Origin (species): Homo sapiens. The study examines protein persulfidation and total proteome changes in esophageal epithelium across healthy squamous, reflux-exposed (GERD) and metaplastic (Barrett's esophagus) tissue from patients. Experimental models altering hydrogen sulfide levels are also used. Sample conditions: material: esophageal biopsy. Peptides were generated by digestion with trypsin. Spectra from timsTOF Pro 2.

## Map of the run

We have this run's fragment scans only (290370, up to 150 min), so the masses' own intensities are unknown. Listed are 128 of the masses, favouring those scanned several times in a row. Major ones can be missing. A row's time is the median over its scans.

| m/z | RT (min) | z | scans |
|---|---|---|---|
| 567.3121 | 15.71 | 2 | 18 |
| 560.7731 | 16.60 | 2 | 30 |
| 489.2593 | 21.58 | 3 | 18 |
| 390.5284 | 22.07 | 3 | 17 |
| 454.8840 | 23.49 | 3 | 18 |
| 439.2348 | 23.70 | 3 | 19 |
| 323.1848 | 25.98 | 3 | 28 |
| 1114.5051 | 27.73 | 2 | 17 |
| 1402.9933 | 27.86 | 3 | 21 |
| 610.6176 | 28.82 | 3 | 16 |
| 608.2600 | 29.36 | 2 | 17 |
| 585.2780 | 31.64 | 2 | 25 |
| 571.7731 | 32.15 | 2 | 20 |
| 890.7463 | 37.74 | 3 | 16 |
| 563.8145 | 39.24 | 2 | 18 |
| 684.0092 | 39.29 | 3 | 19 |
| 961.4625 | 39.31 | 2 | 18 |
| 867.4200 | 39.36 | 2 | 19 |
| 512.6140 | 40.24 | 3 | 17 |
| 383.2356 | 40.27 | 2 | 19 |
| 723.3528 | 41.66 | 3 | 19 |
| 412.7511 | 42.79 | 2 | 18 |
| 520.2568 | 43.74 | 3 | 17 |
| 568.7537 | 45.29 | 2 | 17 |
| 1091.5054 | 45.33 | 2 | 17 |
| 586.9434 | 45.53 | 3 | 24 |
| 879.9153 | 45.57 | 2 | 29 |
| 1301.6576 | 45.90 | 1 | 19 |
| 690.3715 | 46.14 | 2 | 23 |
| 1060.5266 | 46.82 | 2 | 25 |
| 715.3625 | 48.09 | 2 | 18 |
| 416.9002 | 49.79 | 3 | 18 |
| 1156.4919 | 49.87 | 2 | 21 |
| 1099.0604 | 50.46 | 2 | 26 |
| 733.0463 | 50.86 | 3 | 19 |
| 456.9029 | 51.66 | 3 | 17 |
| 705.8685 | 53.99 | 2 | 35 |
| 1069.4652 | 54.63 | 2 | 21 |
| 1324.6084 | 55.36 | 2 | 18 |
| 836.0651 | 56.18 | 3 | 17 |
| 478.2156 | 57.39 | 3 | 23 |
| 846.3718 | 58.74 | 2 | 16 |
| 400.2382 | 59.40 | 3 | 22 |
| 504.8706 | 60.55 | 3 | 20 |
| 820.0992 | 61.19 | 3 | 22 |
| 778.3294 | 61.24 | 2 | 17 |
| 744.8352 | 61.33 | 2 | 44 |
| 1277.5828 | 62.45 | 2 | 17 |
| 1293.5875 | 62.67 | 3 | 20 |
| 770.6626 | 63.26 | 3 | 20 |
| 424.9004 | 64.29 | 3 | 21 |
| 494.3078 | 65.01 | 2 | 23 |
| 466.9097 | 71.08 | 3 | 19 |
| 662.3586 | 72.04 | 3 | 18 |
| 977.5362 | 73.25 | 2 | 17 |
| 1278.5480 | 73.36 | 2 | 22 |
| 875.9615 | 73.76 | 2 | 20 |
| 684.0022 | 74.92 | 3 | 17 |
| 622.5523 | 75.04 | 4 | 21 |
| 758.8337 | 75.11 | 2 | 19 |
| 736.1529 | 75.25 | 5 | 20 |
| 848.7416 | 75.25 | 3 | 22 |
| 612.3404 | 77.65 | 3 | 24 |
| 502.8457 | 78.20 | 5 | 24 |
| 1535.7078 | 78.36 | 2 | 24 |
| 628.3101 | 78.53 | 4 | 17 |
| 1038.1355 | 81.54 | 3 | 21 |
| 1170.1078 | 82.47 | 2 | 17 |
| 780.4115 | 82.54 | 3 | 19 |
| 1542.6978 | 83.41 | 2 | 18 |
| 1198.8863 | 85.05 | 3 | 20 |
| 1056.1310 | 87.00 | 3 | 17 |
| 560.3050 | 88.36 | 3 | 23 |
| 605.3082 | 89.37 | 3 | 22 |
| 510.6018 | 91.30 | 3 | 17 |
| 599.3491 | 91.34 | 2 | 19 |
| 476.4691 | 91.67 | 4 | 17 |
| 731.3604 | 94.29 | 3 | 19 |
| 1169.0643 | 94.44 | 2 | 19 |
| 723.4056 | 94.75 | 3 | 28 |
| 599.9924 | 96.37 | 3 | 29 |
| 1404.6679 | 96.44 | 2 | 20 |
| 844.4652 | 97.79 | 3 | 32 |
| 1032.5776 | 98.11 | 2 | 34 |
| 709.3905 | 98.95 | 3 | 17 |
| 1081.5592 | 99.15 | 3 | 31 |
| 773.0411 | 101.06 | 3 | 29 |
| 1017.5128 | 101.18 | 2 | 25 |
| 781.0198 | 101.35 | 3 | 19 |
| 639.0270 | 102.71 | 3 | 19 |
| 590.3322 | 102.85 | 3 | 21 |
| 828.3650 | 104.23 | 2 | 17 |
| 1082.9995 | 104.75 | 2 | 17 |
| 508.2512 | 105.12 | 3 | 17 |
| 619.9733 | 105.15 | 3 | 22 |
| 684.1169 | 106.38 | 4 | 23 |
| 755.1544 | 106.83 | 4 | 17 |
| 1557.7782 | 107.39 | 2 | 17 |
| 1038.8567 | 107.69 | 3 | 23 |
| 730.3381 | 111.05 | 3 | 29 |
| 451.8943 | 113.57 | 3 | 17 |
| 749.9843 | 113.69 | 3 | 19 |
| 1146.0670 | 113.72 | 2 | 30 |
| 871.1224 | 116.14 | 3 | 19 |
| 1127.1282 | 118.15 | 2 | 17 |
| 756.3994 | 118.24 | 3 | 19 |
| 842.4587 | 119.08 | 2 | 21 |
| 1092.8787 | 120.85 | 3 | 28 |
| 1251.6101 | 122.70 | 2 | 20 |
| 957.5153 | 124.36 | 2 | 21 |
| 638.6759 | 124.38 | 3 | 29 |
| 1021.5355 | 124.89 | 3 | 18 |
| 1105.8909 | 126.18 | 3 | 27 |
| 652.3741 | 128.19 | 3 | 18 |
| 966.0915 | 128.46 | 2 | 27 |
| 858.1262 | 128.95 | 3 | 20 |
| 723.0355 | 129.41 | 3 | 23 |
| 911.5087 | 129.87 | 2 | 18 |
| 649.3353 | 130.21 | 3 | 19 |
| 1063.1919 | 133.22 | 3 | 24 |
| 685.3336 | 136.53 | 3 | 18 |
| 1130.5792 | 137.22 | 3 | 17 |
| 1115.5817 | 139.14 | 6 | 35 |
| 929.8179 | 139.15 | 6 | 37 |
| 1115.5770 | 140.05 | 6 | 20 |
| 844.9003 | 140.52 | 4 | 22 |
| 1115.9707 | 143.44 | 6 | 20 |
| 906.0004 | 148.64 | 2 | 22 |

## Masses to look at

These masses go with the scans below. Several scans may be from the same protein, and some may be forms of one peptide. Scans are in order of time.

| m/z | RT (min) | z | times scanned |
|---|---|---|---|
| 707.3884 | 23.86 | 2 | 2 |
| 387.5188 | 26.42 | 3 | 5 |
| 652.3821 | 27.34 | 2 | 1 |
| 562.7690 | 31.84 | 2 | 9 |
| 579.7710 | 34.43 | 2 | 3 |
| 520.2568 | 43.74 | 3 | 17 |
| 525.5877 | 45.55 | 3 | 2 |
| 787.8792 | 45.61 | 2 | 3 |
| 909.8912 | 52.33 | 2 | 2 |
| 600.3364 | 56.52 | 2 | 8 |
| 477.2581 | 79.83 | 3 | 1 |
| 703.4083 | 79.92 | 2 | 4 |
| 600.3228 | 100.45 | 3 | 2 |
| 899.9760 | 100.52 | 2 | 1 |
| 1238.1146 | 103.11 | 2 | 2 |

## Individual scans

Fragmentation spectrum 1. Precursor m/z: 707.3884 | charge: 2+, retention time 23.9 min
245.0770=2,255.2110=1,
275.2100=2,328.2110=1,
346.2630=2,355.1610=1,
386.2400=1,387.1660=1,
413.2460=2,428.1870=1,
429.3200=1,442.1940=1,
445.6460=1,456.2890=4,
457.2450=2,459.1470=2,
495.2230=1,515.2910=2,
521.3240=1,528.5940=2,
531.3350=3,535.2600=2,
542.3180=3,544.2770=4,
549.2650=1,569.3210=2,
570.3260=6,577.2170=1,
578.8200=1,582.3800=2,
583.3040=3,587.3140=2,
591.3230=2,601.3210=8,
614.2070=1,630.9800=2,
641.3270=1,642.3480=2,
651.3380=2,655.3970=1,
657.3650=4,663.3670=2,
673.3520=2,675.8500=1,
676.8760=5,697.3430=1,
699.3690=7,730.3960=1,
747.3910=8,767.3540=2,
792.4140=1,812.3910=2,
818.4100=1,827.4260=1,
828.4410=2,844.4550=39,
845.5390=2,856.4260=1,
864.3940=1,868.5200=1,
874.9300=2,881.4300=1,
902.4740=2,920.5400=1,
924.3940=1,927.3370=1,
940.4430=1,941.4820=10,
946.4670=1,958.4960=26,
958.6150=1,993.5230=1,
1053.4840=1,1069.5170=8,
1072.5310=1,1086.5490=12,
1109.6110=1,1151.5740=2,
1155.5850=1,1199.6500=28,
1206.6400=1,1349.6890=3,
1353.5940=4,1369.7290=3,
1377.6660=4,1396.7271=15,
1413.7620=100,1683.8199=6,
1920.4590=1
Sequence: TIIQNPTDQQKK 99%
Peak annotations:
y2: 275.2100
y3-NH3: 386.2400
internal-PTDQ: 442.1940
b4: 456.2890
y4: 531.3350
y9-NH3²⁺: 535.2600
b5: 570.3260
y10-H2O²⁺: 591.3230
y6: 747.3910
y7-NH3: 827.4260
y7: 844.4550
y8-NH3: 941.4820
y8: 958.4960
y9-NH3: 1069.5170
y9: 1086.5490
y10: 1199.6500

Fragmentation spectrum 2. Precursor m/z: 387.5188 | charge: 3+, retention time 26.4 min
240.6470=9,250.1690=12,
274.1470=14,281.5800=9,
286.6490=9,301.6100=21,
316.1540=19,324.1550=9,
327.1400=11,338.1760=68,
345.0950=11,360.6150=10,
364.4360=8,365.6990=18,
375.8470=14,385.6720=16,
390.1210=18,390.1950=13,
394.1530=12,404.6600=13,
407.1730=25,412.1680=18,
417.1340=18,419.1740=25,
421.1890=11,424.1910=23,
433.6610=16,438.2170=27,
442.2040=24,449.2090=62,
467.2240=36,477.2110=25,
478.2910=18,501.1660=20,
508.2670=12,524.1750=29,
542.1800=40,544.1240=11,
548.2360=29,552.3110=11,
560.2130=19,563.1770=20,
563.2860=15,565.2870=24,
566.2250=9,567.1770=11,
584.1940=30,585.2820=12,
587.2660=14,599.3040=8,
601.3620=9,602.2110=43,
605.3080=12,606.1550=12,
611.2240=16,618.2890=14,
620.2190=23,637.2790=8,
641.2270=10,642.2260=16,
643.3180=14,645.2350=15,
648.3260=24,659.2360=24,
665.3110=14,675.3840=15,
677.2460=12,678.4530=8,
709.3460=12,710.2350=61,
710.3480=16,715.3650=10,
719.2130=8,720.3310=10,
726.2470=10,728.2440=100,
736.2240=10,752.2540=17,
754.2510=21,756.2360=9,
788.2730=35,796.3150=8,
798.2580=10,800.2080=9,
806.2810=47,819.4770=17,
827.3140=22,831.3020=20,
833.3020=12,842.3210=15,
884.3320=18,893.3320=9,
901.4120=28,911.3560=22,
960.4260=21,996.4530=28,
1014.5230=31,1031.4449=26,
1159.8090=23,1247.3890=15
Sequence: KLLEGEEYR and an aluminium ion in place of three protons (+23.958 Da), position not fixed by the fragments 90%
Peak annotations:
y5²⁺: 327.1400
y2: 338.1760
y3-H2O: 449.2090
y3: 467.2240
b4: 508.2670
b5: 565.2870
y6-H2O: 788.2730
y6: 806.2810

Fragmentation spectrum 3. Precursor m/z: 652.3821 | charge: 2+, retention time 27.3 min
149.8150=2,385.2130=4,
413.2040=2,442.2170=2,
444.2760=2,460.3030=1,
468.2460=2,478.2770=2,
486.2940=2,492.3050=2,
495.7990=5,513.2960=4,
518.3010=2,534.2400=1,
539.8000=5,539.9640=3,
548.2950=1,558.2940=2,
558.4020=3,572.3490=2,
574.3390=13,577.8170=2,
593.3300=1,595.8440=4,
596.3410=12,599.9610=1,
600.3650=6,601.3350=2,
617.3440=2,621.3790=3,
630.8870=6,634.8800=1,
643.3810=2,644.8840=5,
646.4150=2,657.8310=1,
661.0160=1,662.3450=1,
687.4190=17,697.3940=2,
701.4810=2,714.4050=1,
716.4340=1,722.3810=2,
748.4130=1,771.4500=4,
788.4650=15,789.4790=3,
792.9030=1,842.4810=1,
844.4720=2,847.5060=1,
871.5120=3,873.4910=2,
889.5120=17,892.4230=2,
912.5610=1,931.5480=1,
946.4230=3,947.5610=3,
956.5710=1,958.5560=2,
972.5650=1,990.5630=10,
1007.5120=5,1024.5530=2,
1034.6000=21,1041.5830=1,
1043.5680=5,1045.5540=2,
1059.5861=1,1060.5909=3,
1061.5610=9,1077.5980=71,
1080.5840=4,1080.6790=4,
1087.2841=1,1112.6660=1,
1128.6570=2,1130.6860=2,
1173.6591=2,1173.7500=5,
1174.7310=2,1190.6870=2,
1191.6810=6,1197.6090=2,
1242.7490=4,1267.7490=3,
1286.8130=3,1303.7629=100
Sequence: IISTTTLNKR[Deamidated]R 75% / IISTTTLNKRR[Deamidated] 15%
Same sequence; the site is what is uncertain.
Peak annotations (best match):
y3: 460.3030
b9-NH3²⁺: 478.2770
y4: 574.3390
y10²⁺: 595.8440
b6: 617.3440
p-H2O²⁺: 643.3810
y5: 687.4190
y6-NH3: 771.4500
y6: 788.4650
b8: 844.4720
y7-H2O: 871.5120
y7: 889.5120
b9: 972.5650
y8: 990.5630
y9-H2O: 1059.5861
y9-NH3: 1060.5909
y9: 1077.5980
y10-NH3: 1173.6591
y10: 1190.6870
p: 1303.7629

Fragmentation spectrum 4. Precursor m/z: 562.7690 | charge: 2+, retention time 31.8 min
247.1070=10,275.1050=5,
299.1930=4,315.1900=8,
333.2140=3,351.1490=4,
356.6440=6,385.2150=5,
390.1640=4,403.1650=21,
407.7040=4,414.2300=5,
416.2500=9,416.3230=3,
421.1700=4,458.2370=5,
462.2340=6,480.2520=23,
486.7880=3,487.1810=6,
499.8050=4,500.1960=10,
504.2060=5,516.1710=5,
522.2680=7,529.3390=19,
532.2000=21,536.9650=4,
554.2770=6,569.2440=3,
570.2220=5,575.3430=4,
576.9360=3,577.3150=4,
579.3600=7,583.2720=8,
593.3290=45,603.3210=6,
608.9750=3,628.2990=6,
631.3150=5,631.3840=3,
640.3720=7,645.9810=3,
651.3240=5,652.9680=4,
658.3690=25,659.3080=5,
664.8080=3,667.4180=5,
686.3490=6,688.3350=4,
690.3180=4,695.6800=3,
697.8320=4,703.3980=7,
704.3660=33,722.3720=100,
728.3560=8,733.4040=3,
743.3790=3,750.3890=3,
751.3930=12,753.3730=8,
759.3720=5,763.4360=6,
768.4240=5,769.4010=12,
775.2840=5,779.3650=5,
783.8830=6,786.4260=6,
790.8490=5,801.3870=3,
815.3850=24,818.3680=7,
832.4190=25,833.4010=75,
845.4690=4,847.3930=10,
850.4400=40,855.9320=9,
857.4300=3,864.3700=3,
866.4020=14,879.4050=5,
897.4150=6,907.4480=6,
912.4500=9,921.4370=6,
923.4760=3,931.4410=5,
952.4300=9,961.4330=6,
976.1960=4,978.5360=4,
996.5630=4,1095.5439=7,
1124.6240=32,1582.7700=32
Sequence: [Glu->pyro-Glu]-EYQELM[Oxidation]SVK 70% / something unlisted 30%
Peak annotations:
a2: 247.1070
b2: 275.1050
y3: 333.2140
b3: 403.1650
y4-CH4SO: 416.2500
y4-H2O: 462.2340
y4: 480.2520
y5-CH4SO: 529.3390
b4: 532.2000
y5: 593.3290
y6-H2O: 704.3660
y6: 722.3720
b6-NH3: 775.2840
y7-H2O: 832.4190
y7-NH3: 833.4010
y7: 850.4400

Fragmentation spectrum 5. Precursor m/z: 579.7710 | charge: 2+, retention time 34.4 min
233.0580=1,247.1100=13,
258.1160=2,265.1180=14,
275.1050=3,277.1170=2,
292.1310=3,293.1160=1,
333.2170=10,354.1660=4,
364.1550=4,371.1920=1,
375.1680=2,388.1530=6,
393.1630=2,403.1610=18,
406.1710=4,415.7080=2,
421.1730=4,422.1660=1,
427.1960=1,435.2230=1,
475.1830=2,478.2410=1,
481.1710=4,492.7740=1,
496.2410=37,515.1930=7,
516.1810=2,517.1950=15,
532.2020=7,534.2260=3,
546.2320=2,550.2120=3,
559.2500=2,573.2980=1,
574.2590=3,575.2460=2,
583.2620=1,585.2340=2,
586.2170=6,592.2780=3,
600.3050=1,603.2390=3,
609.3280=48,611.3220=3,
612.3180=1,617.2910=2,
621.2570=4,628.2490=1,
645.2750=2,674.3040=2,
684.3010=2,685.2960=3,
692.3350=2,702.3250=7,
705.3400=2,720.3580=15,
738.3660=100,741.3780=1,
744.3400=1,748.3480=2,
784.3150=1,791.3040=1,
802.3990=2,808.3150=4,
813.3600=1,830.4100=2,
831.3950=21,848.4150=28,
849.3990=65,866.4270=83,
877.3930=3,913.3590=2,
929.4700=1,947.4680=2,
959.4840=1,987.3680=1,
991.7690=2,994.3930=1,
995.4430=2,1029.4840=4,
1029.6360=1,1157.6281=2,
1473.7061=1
Sequence: EYQELM[Dioxidation]SVK 90%
Peak annotations:
a2: 265.1180
b2-H2O: 275.1050
internal-YQ: 292.1310
b2: 293.1160
y3: 333.2170
internal-LM[Dioxidation]S: 364.1550
internal-QEL: 371.1920
b3-H2O: 403.1610
b3: 421.1730
y4-H2O: 478.2410
y4: 496.2410
b4-H2O: 532.2020
b4: 550.2120
y5: 609.3280
b5-H2O: 645.2750
y6-H2O: 720.3580
y6: 738.3660
b6-H2O: 808.3150
y7-H2O: 848.4150
y7-NH3: 849.3990
y7: 866.4270
b7: 913.3590
y8: 1029.4840

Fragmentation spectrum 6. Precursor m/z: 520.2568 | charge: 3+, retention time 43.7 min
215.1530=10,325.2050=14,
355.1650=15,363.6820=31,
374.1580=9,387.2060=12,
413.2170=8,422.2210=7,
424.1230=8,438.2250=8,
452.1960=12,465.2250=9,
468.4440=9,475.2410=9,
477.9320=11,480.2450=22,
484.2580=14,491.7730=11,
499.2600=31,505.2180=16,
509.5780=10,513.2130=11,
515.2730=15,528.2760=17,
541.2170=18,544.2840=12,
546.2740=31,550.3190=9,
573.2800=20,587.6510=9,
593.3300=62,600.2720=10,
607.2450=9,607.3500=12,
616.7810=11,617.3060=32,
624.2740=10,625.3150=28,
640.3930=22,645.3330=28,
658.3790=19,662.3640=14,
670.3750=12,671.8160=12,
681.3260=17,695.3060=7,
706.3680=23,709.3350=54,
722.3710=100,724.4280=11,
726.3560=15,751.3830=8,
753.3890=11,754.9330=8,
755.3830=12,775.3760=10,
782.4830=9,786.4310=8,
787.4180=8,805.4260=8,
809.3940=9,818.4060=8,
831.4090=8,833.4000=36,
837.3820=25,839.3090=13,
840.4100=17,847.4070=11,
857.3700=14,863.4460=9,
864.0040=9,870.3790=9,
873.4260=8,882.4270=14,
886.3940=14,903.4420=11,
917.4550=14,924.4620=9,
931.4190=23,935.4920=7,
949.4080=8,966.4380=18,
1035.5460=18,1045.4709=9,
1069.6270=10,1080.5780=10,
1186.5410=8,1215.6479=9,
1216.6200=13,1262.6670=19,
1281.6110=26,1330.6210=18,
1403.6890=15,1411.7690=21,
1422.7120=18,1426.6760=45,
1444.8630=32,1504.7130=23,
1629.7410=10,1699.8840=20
Sequence: M[Oxidation]LREYQELM[Oxidation]SVK 99%
Peak annotations:
b5²⁺: 355.1650
y4: 480.2450
b4: 546.2740
y5: 593.3300
b5-CH4SO: 645.3330
y11²⁺: 706.3680
b5: 709.3350
y6: 722.3710
y7-CH4SO: 786.4310
a6: 809.3940
y7-NH3: 833.4000
b6: 837.3820
b7-NH3: 949.4080
b7: 966.4380
y10-NH3: 1281.6110

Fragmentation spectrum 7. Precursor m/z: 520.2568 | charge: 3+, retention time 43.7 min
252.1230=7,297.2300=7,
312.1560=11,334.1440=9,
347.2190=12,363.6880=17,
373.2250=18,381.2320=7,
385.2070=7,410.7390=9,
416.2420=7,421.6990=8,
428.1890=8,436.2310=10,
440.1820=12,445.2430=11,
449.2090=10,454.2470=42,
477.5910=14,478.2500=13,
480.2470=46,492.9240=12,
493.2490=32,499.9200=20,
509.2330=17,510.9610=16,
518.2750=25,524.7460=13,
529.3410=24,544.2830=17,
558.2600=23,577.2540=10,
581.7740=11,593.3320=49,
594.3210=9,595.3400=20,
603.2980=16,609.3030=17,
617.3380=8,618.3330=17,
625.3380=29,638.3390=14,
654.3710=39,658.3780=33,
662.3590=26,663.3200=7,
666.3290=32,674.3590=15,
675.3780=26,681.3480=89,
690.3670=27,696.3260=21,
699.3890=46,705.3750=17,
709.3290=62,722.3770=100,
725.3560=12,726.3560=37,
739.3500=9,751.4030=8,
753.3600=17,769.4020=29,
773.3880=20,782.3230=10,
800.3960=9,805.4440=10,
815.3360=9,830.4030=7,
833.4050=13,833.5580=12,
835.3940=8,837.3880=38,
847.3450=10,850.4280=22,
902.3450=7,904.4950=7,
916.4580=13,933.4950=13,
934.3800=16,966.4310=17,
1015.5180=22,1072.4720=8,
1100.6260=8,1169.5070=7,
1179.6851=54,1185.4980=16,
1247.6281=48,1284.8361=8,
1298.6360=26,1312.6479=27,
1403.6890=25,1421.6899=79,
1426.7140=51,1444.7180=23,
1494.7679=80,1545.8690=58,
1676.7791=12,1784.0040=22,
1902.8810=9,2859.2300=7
The same precursor as scan 6 and at about the same time. The peaks in common include scan 6's b5, b6, b7, y4, y5 and y6.
Sequence: M[Oxidation]LREYQELM[Oxidation]SVK 90%
Peak annotations:
y4: 480.2470
y5: 593.3320
y6-CH4SO: 658.3780
b5: 709.3290
y6: 722.3770
b6-CH4SO: 773.3880
y7-NH3: 833.4050
b6: 837.3880
y7: 850.4280
b7: 966.4310
b8-CH4SO: 1015.5180
y10: 1298.6360

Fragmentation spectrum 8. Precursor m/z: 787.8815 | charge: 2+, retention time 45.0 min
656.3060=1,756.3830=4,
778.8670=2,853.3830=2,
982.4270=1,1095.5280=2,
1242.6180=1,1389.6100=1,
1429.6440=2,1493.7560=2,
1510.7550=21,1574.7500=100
Sequence: M[Dioxidation]LREYQELM[Oxidation]SVK 35% / something unlisted 65%
Peak annotations:
p-H2O²⁺: 778.8670
b6: 853.3830
b7: 982.4270
b8: 1095.5280
p: 1574.7500

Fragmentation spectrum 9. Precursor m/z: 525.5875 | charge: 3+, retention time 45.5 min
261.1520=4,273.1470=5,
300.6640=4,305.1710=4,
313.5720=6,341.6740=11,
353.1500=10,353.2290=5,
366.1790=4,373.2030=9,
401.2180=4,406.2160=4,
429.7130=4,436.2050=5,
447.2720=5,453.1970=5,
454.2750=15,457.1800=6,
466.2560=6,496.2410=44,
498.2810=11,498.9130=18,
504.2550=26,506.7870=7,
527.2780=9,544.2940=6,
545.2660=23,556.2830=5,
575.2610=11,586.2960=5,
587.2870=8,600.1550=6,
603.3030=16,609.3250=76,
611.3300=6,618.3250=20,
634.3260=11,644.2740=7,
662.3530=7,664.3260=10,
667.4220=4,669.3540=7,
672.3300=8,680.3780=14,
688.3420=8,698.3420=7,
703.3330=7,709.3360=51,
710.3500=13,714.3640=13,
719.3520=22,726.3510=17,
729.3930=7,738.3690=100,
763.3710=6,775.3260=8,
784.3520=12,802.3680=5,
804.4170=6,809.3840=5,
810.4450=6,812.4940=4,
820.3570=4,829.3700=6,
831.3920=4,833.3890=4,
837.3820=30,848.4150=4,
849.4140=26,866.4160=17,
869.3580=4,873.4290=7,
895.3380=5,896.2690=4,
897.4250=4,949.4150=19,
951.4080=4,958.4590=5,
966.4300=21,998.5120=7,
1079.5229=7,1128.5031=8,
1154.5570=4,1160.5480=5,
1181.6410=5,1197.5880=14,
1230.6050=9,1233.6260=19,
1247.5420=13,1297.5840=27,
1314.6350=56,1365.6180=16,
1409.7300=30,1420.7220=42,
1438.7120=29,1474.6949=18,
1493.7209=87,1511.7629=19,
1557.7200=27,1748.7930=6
Against scan 6, the neutral mass is about 15.99 Da heavier. Recurring here: that scan's b5, b6 and b7. Shifted by that mass, divided by the ion's charge: scan 6's y4 to 496.2410, y5 to 609.3250, y6 to 738.3690, y11²⁺ to 714.3640.
Sequence: M[Oxidation]LREYQELM[Dioxidation]SVK 85% / something unlisted 15%
Peak annotations:
y5²⁺: 305.1710
b3-CH4SO: 353.2290
y4: 496.2410
p-CH4SO³⁺: 504.2550
y5: 609.3250
b5: 709.3360
y11²⁺: 714.3640
y6: 738.3690
b6-NH3: 820.3570
b6: 837.3820
y7-H2O: 848.4150
y7-NH3: 849.4140
y7: 866.4160
b7-NH3: 949.4150
b7: 966.4300
b8: 1079.5229
y10-NH3: 1297.5840
y10: 1314.6350
y11-H2O: 1409.7300

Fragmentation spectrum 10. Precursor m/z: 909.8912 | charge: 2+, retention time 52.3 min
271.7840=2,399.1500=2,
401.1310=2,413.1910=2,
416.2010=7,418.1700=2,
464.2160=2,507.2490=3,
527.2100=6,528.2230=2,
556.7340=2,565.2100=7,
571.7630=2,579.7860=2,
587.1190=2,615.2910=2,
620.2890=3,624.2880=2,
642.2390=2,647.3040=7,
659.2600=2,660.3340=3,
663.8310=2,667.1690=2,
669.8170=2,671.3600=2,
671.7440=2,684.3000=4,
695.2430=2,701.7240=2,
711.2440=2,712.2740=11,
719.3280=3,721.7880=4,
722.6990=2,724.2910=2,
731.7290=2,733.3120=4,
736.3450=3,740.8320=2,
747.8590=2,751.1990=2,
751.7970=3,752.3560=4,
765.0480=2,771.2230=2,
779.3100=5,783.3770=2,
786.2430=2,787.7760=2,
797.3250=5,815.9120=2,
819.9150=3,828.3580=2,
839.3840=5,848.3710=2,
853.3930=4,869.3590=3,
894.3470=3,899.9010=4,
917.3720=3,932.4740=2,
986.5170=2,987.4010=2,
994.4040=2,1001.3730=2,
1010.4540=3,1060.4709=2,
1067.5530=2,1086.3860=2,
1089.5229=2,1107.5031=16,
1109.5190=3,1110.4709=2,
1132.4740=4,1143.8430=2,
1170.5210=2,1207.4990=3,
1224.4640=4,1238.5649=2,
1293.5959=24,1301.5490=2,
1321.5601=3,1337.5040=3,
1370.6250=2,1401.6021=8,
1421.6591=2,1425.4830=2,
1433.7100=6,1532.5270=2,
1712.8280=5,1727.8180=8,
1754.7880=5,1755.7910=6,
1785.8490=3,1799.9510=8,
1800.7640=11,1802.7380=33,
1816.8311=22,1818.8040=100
Sequence: M[Oxidation]NGVM[Oxidation]FPGNSPSYTER 90%
Peak annotations:
b4: 418.1700
b5: 565.2100
b6-NH3: 695.2430
b6: 712.2740
y6: 752.3560
y7: 839.3840
y9: 1010.4540
y10: 1107.5031
y12: 1401.6021

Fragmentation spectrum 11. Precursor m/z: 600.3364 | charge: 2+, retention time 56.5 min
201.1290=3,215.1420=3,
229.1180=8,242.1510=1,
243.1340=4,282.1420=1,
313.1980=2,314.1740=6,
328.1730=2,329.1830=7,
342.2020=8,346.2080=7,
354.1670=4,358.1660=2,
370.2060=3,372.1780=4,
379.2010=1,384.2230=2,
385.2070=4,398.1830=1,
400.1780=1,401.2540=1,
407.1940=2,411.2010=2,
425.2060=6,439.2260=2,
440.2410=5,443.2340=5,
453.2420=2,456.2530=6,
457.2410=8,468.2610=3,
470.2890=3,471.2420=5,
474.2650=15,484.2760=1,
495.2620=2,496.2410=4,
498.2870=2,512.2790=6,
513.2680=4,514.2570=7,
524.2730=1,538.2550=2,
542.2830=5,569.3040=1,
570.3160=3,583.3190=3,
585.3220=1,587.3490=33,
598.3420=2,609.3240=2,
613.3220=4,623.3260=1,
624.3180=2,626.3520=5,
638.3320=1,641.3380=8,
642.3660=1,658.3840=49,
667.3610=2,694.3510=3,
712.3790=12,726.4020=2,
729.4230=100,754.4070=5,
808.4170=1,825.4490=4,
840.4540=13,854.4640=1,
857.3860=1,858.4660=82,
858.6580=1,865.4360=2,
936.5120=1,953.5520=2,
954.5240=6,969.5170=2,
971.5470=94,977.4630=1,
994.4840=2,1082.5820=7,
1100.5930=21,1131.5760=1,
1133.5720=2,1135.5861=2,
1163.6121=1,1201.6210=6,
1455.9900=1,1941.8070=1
Sequence: VELEAALQQAK 99%
Peak annotations:
b2: 229.1180
internal-LQ: 242.1510
internal-EL: 243.1340
y3-NH3: 329.1830
b3: 342.2020
y3: 346.2080
internal-ELE-H2O: 354.1670
internal-LQQ: 370.2060
internal-ELE: 372.1780
internal-AALQ: 384.2230
internal-LEAA: 385.2070
y4-H2O: 456.2530
y4-NH3: 457.2410
b4: 471.2420
y4: 474.2650
b5-H2O: 524.2730
b5: 542.2830
y5-NH3: 570.3160
a6: 585.3220
y5: 587.3490
b6: 613.3220
y6: 658.3840
b7: 726.4020
y7: 729.4230
y8-H2O: 840.4540
b8: 854.4640
y8: 858.4660
y9-H2O: 953.5520
y9-NH3: 954.5240
y9: 971.5470
y10-H2O: 1082.5820
y10: 1100.5930

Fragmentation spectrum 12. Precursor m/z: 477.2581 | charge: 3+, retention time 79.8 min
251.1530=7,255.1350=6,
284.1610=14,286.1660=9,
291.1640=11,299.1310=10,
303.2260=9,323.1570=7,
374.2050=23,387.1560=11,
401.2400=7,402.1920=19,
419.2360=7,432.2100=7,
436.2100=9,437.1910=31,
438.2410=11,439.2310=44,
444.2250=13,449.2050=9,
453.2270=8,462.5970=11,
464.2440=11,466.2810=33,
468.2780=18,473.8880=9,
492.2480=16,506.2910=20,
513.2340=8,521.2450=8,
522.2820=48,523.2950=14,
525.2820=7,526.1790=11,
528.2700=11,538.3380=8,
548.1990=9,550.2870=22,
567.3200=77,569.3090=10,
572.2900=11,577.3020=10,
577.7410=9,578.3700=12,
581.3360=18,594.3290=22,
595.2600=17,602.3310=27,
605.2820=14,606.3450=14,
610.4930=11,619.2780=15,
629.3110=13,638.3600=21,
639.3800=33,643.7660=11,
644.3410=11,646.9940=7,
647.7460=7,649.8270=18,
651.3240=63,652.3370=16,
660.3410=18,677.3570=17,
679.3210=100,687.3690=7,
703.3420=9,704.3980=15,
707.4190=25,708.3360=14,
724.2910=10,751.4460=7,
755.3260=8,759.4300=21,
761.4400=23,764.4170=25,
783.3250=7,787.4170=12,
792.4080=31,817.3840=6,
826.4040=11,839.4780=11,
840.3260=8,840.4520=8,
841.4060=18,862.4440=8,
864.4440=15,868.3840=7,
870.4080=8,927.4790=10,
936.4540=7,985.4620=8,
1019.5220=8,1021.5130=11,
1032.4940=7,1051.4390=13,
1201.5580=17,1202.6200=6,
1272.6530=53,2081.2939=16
Sequence: LALDIEIATYRK and an aluminium ion in place of three protons (+23.958 Da), position not fixed by the fragments 90%
Peak annotations:
y4²⁺: 284.1610
b4: 437.1910
y3: 466.2810
a5: 522.2820
b5: 550.2870
y4: 567.3200
y5: 638.3600
y11-H2O²⁺: 649.8270
a6: 651.3240
b6: 679.3210
y6: 751.4460
b7: 792.4080

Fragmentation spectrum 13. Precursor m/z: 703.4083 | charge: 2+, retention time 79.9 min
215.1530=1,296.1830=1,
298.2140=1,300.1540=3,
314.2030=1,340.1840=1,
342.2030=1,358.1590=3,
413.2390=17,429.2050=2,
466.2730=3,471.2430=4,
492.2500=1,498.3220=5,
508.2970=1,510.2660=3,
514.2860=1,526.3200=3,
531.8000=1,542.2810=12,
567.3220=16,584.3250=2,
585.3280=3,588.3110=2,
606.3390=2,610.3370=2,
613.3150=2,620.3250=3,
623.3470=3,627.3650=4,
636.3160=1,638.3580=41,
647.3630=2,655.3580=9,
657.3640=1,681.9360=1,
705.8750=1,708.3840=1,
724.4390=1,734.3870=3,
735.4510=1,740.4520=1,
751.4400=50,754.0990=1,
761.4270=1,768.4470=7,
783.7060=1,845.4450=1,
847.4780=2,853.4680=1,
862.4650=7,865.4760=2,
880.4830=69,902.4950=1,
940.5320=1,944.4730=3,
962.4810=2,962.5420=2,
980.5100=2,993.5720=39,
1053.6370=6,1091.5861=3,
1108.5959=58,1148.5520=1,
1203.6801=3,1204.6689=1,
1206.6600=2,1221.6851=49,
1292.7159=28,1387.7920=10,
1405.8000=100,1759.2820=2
Compared with scan 12, this peptide measures about 23.95 Da lighter. The peaks in common include that scan's y3, y4, y5 and y6. Shifted by that mass: scan 12's b4 to 413.2390, b6 to 655.3580, b7 to 768.4470.
Sequence: LALDIEIATYRK 99%
Peak annotations:
b3: 298.2140
internal-ALD: 300.1540
internal-LDI: 342.2030
internal-DIE: 358.1590
b4: 413.2390
y3: 466.2730
internal-LDIE: 471.2430
b5: 526.3200
y4: 567.3220
a6: 627.3650
y5: 638.3580
b6: 655.3580
a7: 740.4520
y6: 751.4400
b7: 768.4470
y7-H2O: 862.4650
y7: 880.4830
b9: 940.5320
y8: 993.5720
y9-NH3: 1091.5861
y9: 1108.5959
y10-H2O: 1203.6801
y10-NH3: 1204.6689
y10: 1221.6851
y11: 1292.7159
p: 1405.8000

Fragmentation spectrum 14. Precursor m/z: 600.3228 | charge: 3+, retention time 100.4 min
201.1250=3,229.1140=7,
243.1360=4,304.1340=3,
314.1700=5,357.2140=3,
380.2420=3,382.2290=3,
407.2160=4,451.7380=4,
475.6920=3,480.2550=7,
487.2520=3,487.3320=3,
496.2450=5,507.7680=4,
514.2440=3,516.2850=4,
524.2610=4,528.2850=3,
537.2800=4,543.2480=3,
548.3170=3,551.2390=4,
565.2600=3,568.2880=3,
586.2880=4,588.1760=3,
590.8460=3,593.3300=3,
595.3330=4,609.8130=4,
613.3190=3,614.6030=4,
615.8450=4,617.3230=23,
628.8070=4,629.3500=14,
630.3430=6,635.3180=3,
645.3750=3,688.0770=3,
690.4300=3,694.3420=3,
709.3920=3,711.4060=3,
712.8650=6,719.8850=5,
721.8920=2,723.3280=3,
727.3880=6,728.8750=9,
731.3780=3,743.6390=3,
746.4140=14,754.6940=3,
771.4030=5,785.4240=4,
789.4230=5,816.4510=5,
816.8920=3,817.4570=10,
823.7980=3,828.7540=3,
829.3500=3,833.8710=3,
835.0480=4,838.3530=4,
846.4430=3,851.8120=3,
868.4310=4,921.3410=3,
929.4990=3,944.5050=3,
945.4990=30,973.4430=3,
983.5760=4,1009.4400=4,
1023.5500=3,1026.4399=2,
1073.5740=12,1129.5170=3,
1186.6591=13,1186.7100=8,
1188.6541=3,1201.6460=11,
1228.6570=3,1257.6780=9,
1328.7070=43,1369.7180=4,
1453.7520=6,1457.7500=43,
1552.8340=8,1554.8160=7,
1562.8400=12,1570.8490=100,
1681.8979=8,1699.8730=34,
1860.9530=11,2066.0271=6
Relative to scan 11, this peptide measures about 599.29 Da heavier. Recurring here: scan 11's b2 and b6. Shifted by that mass: that scan's y3 to 945.4990 (y8 here), y4 to 1073.5740 (y9 here), y5 to 1186.6591 (y10 here), y6 to 1257.6780 (y11 here), y7 to 1328.7070 (y12 here).
Sequence: VELEAALQQ[Deamidated]AKEELAR 85% / VELEAALQ[Deamidated]QAKEELAR 5%
Same sequence; the site is what is uncertain.
Peak annotations (best match):
a2: 201.1250
b2: 229.1140
internal-LEA: 314.1700
y9-H2O²⁺: 528.2850
y9²⁺: 537.2800
b6: 613.3190
y5: 617.3230
y11²⁺: 629.3500
y7: 816.4510
y8: 945.4990
y9: 1073.5740
y10: 1186.6591
y11: 1257.6780
y12: 1328.7070
y13: 1457.7500
y14-H2O: 1552.8340
y14: 1570.8490
y15-H2O: 1681.8979
y15: 1699.8730

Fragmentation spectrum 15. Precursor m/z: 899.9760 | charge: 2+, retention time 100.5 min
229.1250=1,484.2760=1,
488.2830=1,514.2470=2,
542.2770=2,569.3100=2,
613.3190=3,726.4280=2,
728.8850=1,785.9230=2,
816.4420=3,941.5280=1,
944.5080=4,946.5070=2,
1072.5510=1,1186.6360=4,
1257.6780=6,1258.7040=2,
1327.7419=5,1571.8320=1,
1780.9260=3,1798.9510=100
The same neutral mass as scan 14, in a different charge state and at about the same time. A modification may sit on another residue here, which would move the fragments between the two sites. The peaks in common include scan 14's b6, y7, y10 and y11.
Sequence: VELEAALQ[Deamidated]QAKEELAR 85% / something unlisted 15%
Peak annotations:
y2-NH3: 229.1250
y4: 488.2830
b5: 542.2770
b6: 613.3190
y14²⁺: 785.9230
y7: 816.4420
y8: 944.5080
y10: 1186.6360
y11: 1257.6780
p: 1798.9510

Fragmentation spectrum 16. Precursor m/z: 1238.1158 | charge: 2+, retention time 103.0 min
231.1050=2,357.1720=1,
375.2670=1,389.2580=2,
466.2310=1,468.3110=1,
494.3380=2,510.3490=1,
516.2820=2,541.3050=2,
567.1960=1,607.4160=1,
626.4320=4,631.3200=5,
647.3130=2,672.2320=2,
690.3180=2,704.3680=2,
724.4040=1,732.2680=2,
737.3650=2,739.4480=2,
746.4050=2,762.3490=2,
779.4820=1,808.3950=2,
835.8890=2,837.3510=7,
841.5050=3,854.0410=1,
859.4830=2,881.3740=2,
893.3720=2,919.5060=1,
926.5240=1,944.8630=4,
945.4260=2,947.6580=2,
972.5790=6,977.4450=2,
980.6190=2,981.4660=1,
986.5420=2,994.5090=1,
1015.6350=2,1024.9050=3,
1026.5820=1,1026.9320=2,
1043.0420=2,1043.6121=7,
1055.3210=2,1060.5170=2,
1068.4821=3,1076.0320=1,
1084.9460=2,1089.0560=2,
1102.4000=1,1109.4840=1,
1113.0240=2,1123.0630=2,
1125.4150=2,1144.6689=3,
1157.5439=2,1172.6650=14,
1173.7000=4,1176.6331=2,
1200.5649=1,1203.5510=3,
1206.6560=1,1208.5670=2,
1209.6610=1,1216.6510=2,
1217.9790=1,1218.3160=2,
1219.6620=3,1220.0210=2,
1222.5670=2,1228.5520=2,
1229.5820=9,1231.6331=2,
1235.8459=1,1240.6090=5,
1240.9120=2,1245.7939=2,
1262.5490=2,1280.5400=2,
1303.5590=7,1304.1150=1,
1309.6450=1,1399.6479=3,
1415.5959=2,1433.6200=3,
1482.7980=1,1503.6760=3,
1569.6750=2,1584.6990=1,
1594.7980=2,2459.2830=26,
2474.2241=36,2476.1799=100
Sequence: ILLSVVSM[Oxidation]LAEPNDESGANVDASK 90%
Peak annotations:
b6-H2O: 607.4160
y7: 704.3680
b8: 859.4830
b9: 972.5790
y10: 977.4450
b10: 1043.6121
y21²⁺: 1068.4821
b11: 1172.6650
p-NH3²⁺: 1229.5820
y13: 1303.5590
y14-NH3: 1415.5959
y15: 1503.6760

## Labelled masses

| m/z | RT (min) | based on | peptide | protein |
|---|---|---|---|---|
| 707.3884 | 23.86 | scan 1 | TIIQNPTDQQKK | PA2G4 |
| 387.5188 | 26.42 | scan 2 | KLLEGEEYR and an aluminium ion in place of three protons (+23.958 Da), position not fixed by the fragments | KRT4 (or a close relative), a contaminant |
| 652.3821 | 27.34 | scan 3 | IISTTTLNKR[Deamidated]R (site uncertain) | KRT4 (or a close relative), a contaminant |
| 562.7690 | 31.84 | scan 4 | [Glu->pyro-Glu]-EYQELM[Oxidation]SVK (uncertain) | KRT4 (or a close relative), a contaminant, if the peptide is right |
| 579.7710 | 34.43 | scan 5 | EYQELM[Dioxidation]SVK | KRT4 (or a close relative), a contaminant |
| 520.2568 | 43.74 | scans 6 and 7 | M[Oxidation]LREYQELM[Oxidation]SVK | KRT4 (or a close relative), a contaminant |
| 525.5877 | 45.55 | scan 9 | M[Oxidation]LREYQELM[Dioxidation]SVK | KRT4 (or a close relative), a contaminant |
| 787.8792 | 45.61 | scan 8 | M[Dioxidation]LREYQELM[Oxidation]SVK (only a guess) | KRT4 (or a close relative), a contaminant, if the peptide is right |
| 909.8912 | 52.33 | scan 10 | M[Oxidation]NGVM[Oxidation]FPGNSPSYTER | PPP4R2 |
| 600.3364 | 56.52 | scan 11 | VELEAALQQAK | KRT4 (or a close relative), a contaminant |
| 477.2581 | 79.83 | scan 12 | LALDIEIATYRK and an aluminium ion in place of three protons (+23.958 Da), position not fixed by the fragments | KRT4 (or a close relative), a contaminant |
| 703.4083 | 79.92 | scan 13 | LALDIEIATYRK | KRT4 (or a close relative), a contaminant |
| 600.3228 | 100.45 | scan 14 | VELEAALQQ[Deamidated]AKEELAR (site uncertain) | KRT4 (or a close relative), a contaminant |
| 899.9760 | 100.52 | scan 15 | VELEAALQ[Deamidated]QAKEELAR | KRT4 (or a close relative), a contaminant |
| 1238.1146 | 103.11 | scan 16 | ILLSVVSM[Oxidation]LAEPNDESGANVDASK | UBE2G2 |

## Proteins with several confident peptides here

- Scans 2, 3, 5, 6, 7, 9, 11, 12, 13, 14 and 15: 7 peptides of Keratin, type II cytoskeletal 4 (KRT4, P19013), a common contaminant. These scans cover residues 402-449 and 510-520 of its 520 residues. 3 of the peptides could also come from a close relative. Scans 4 and 8 may belong here too.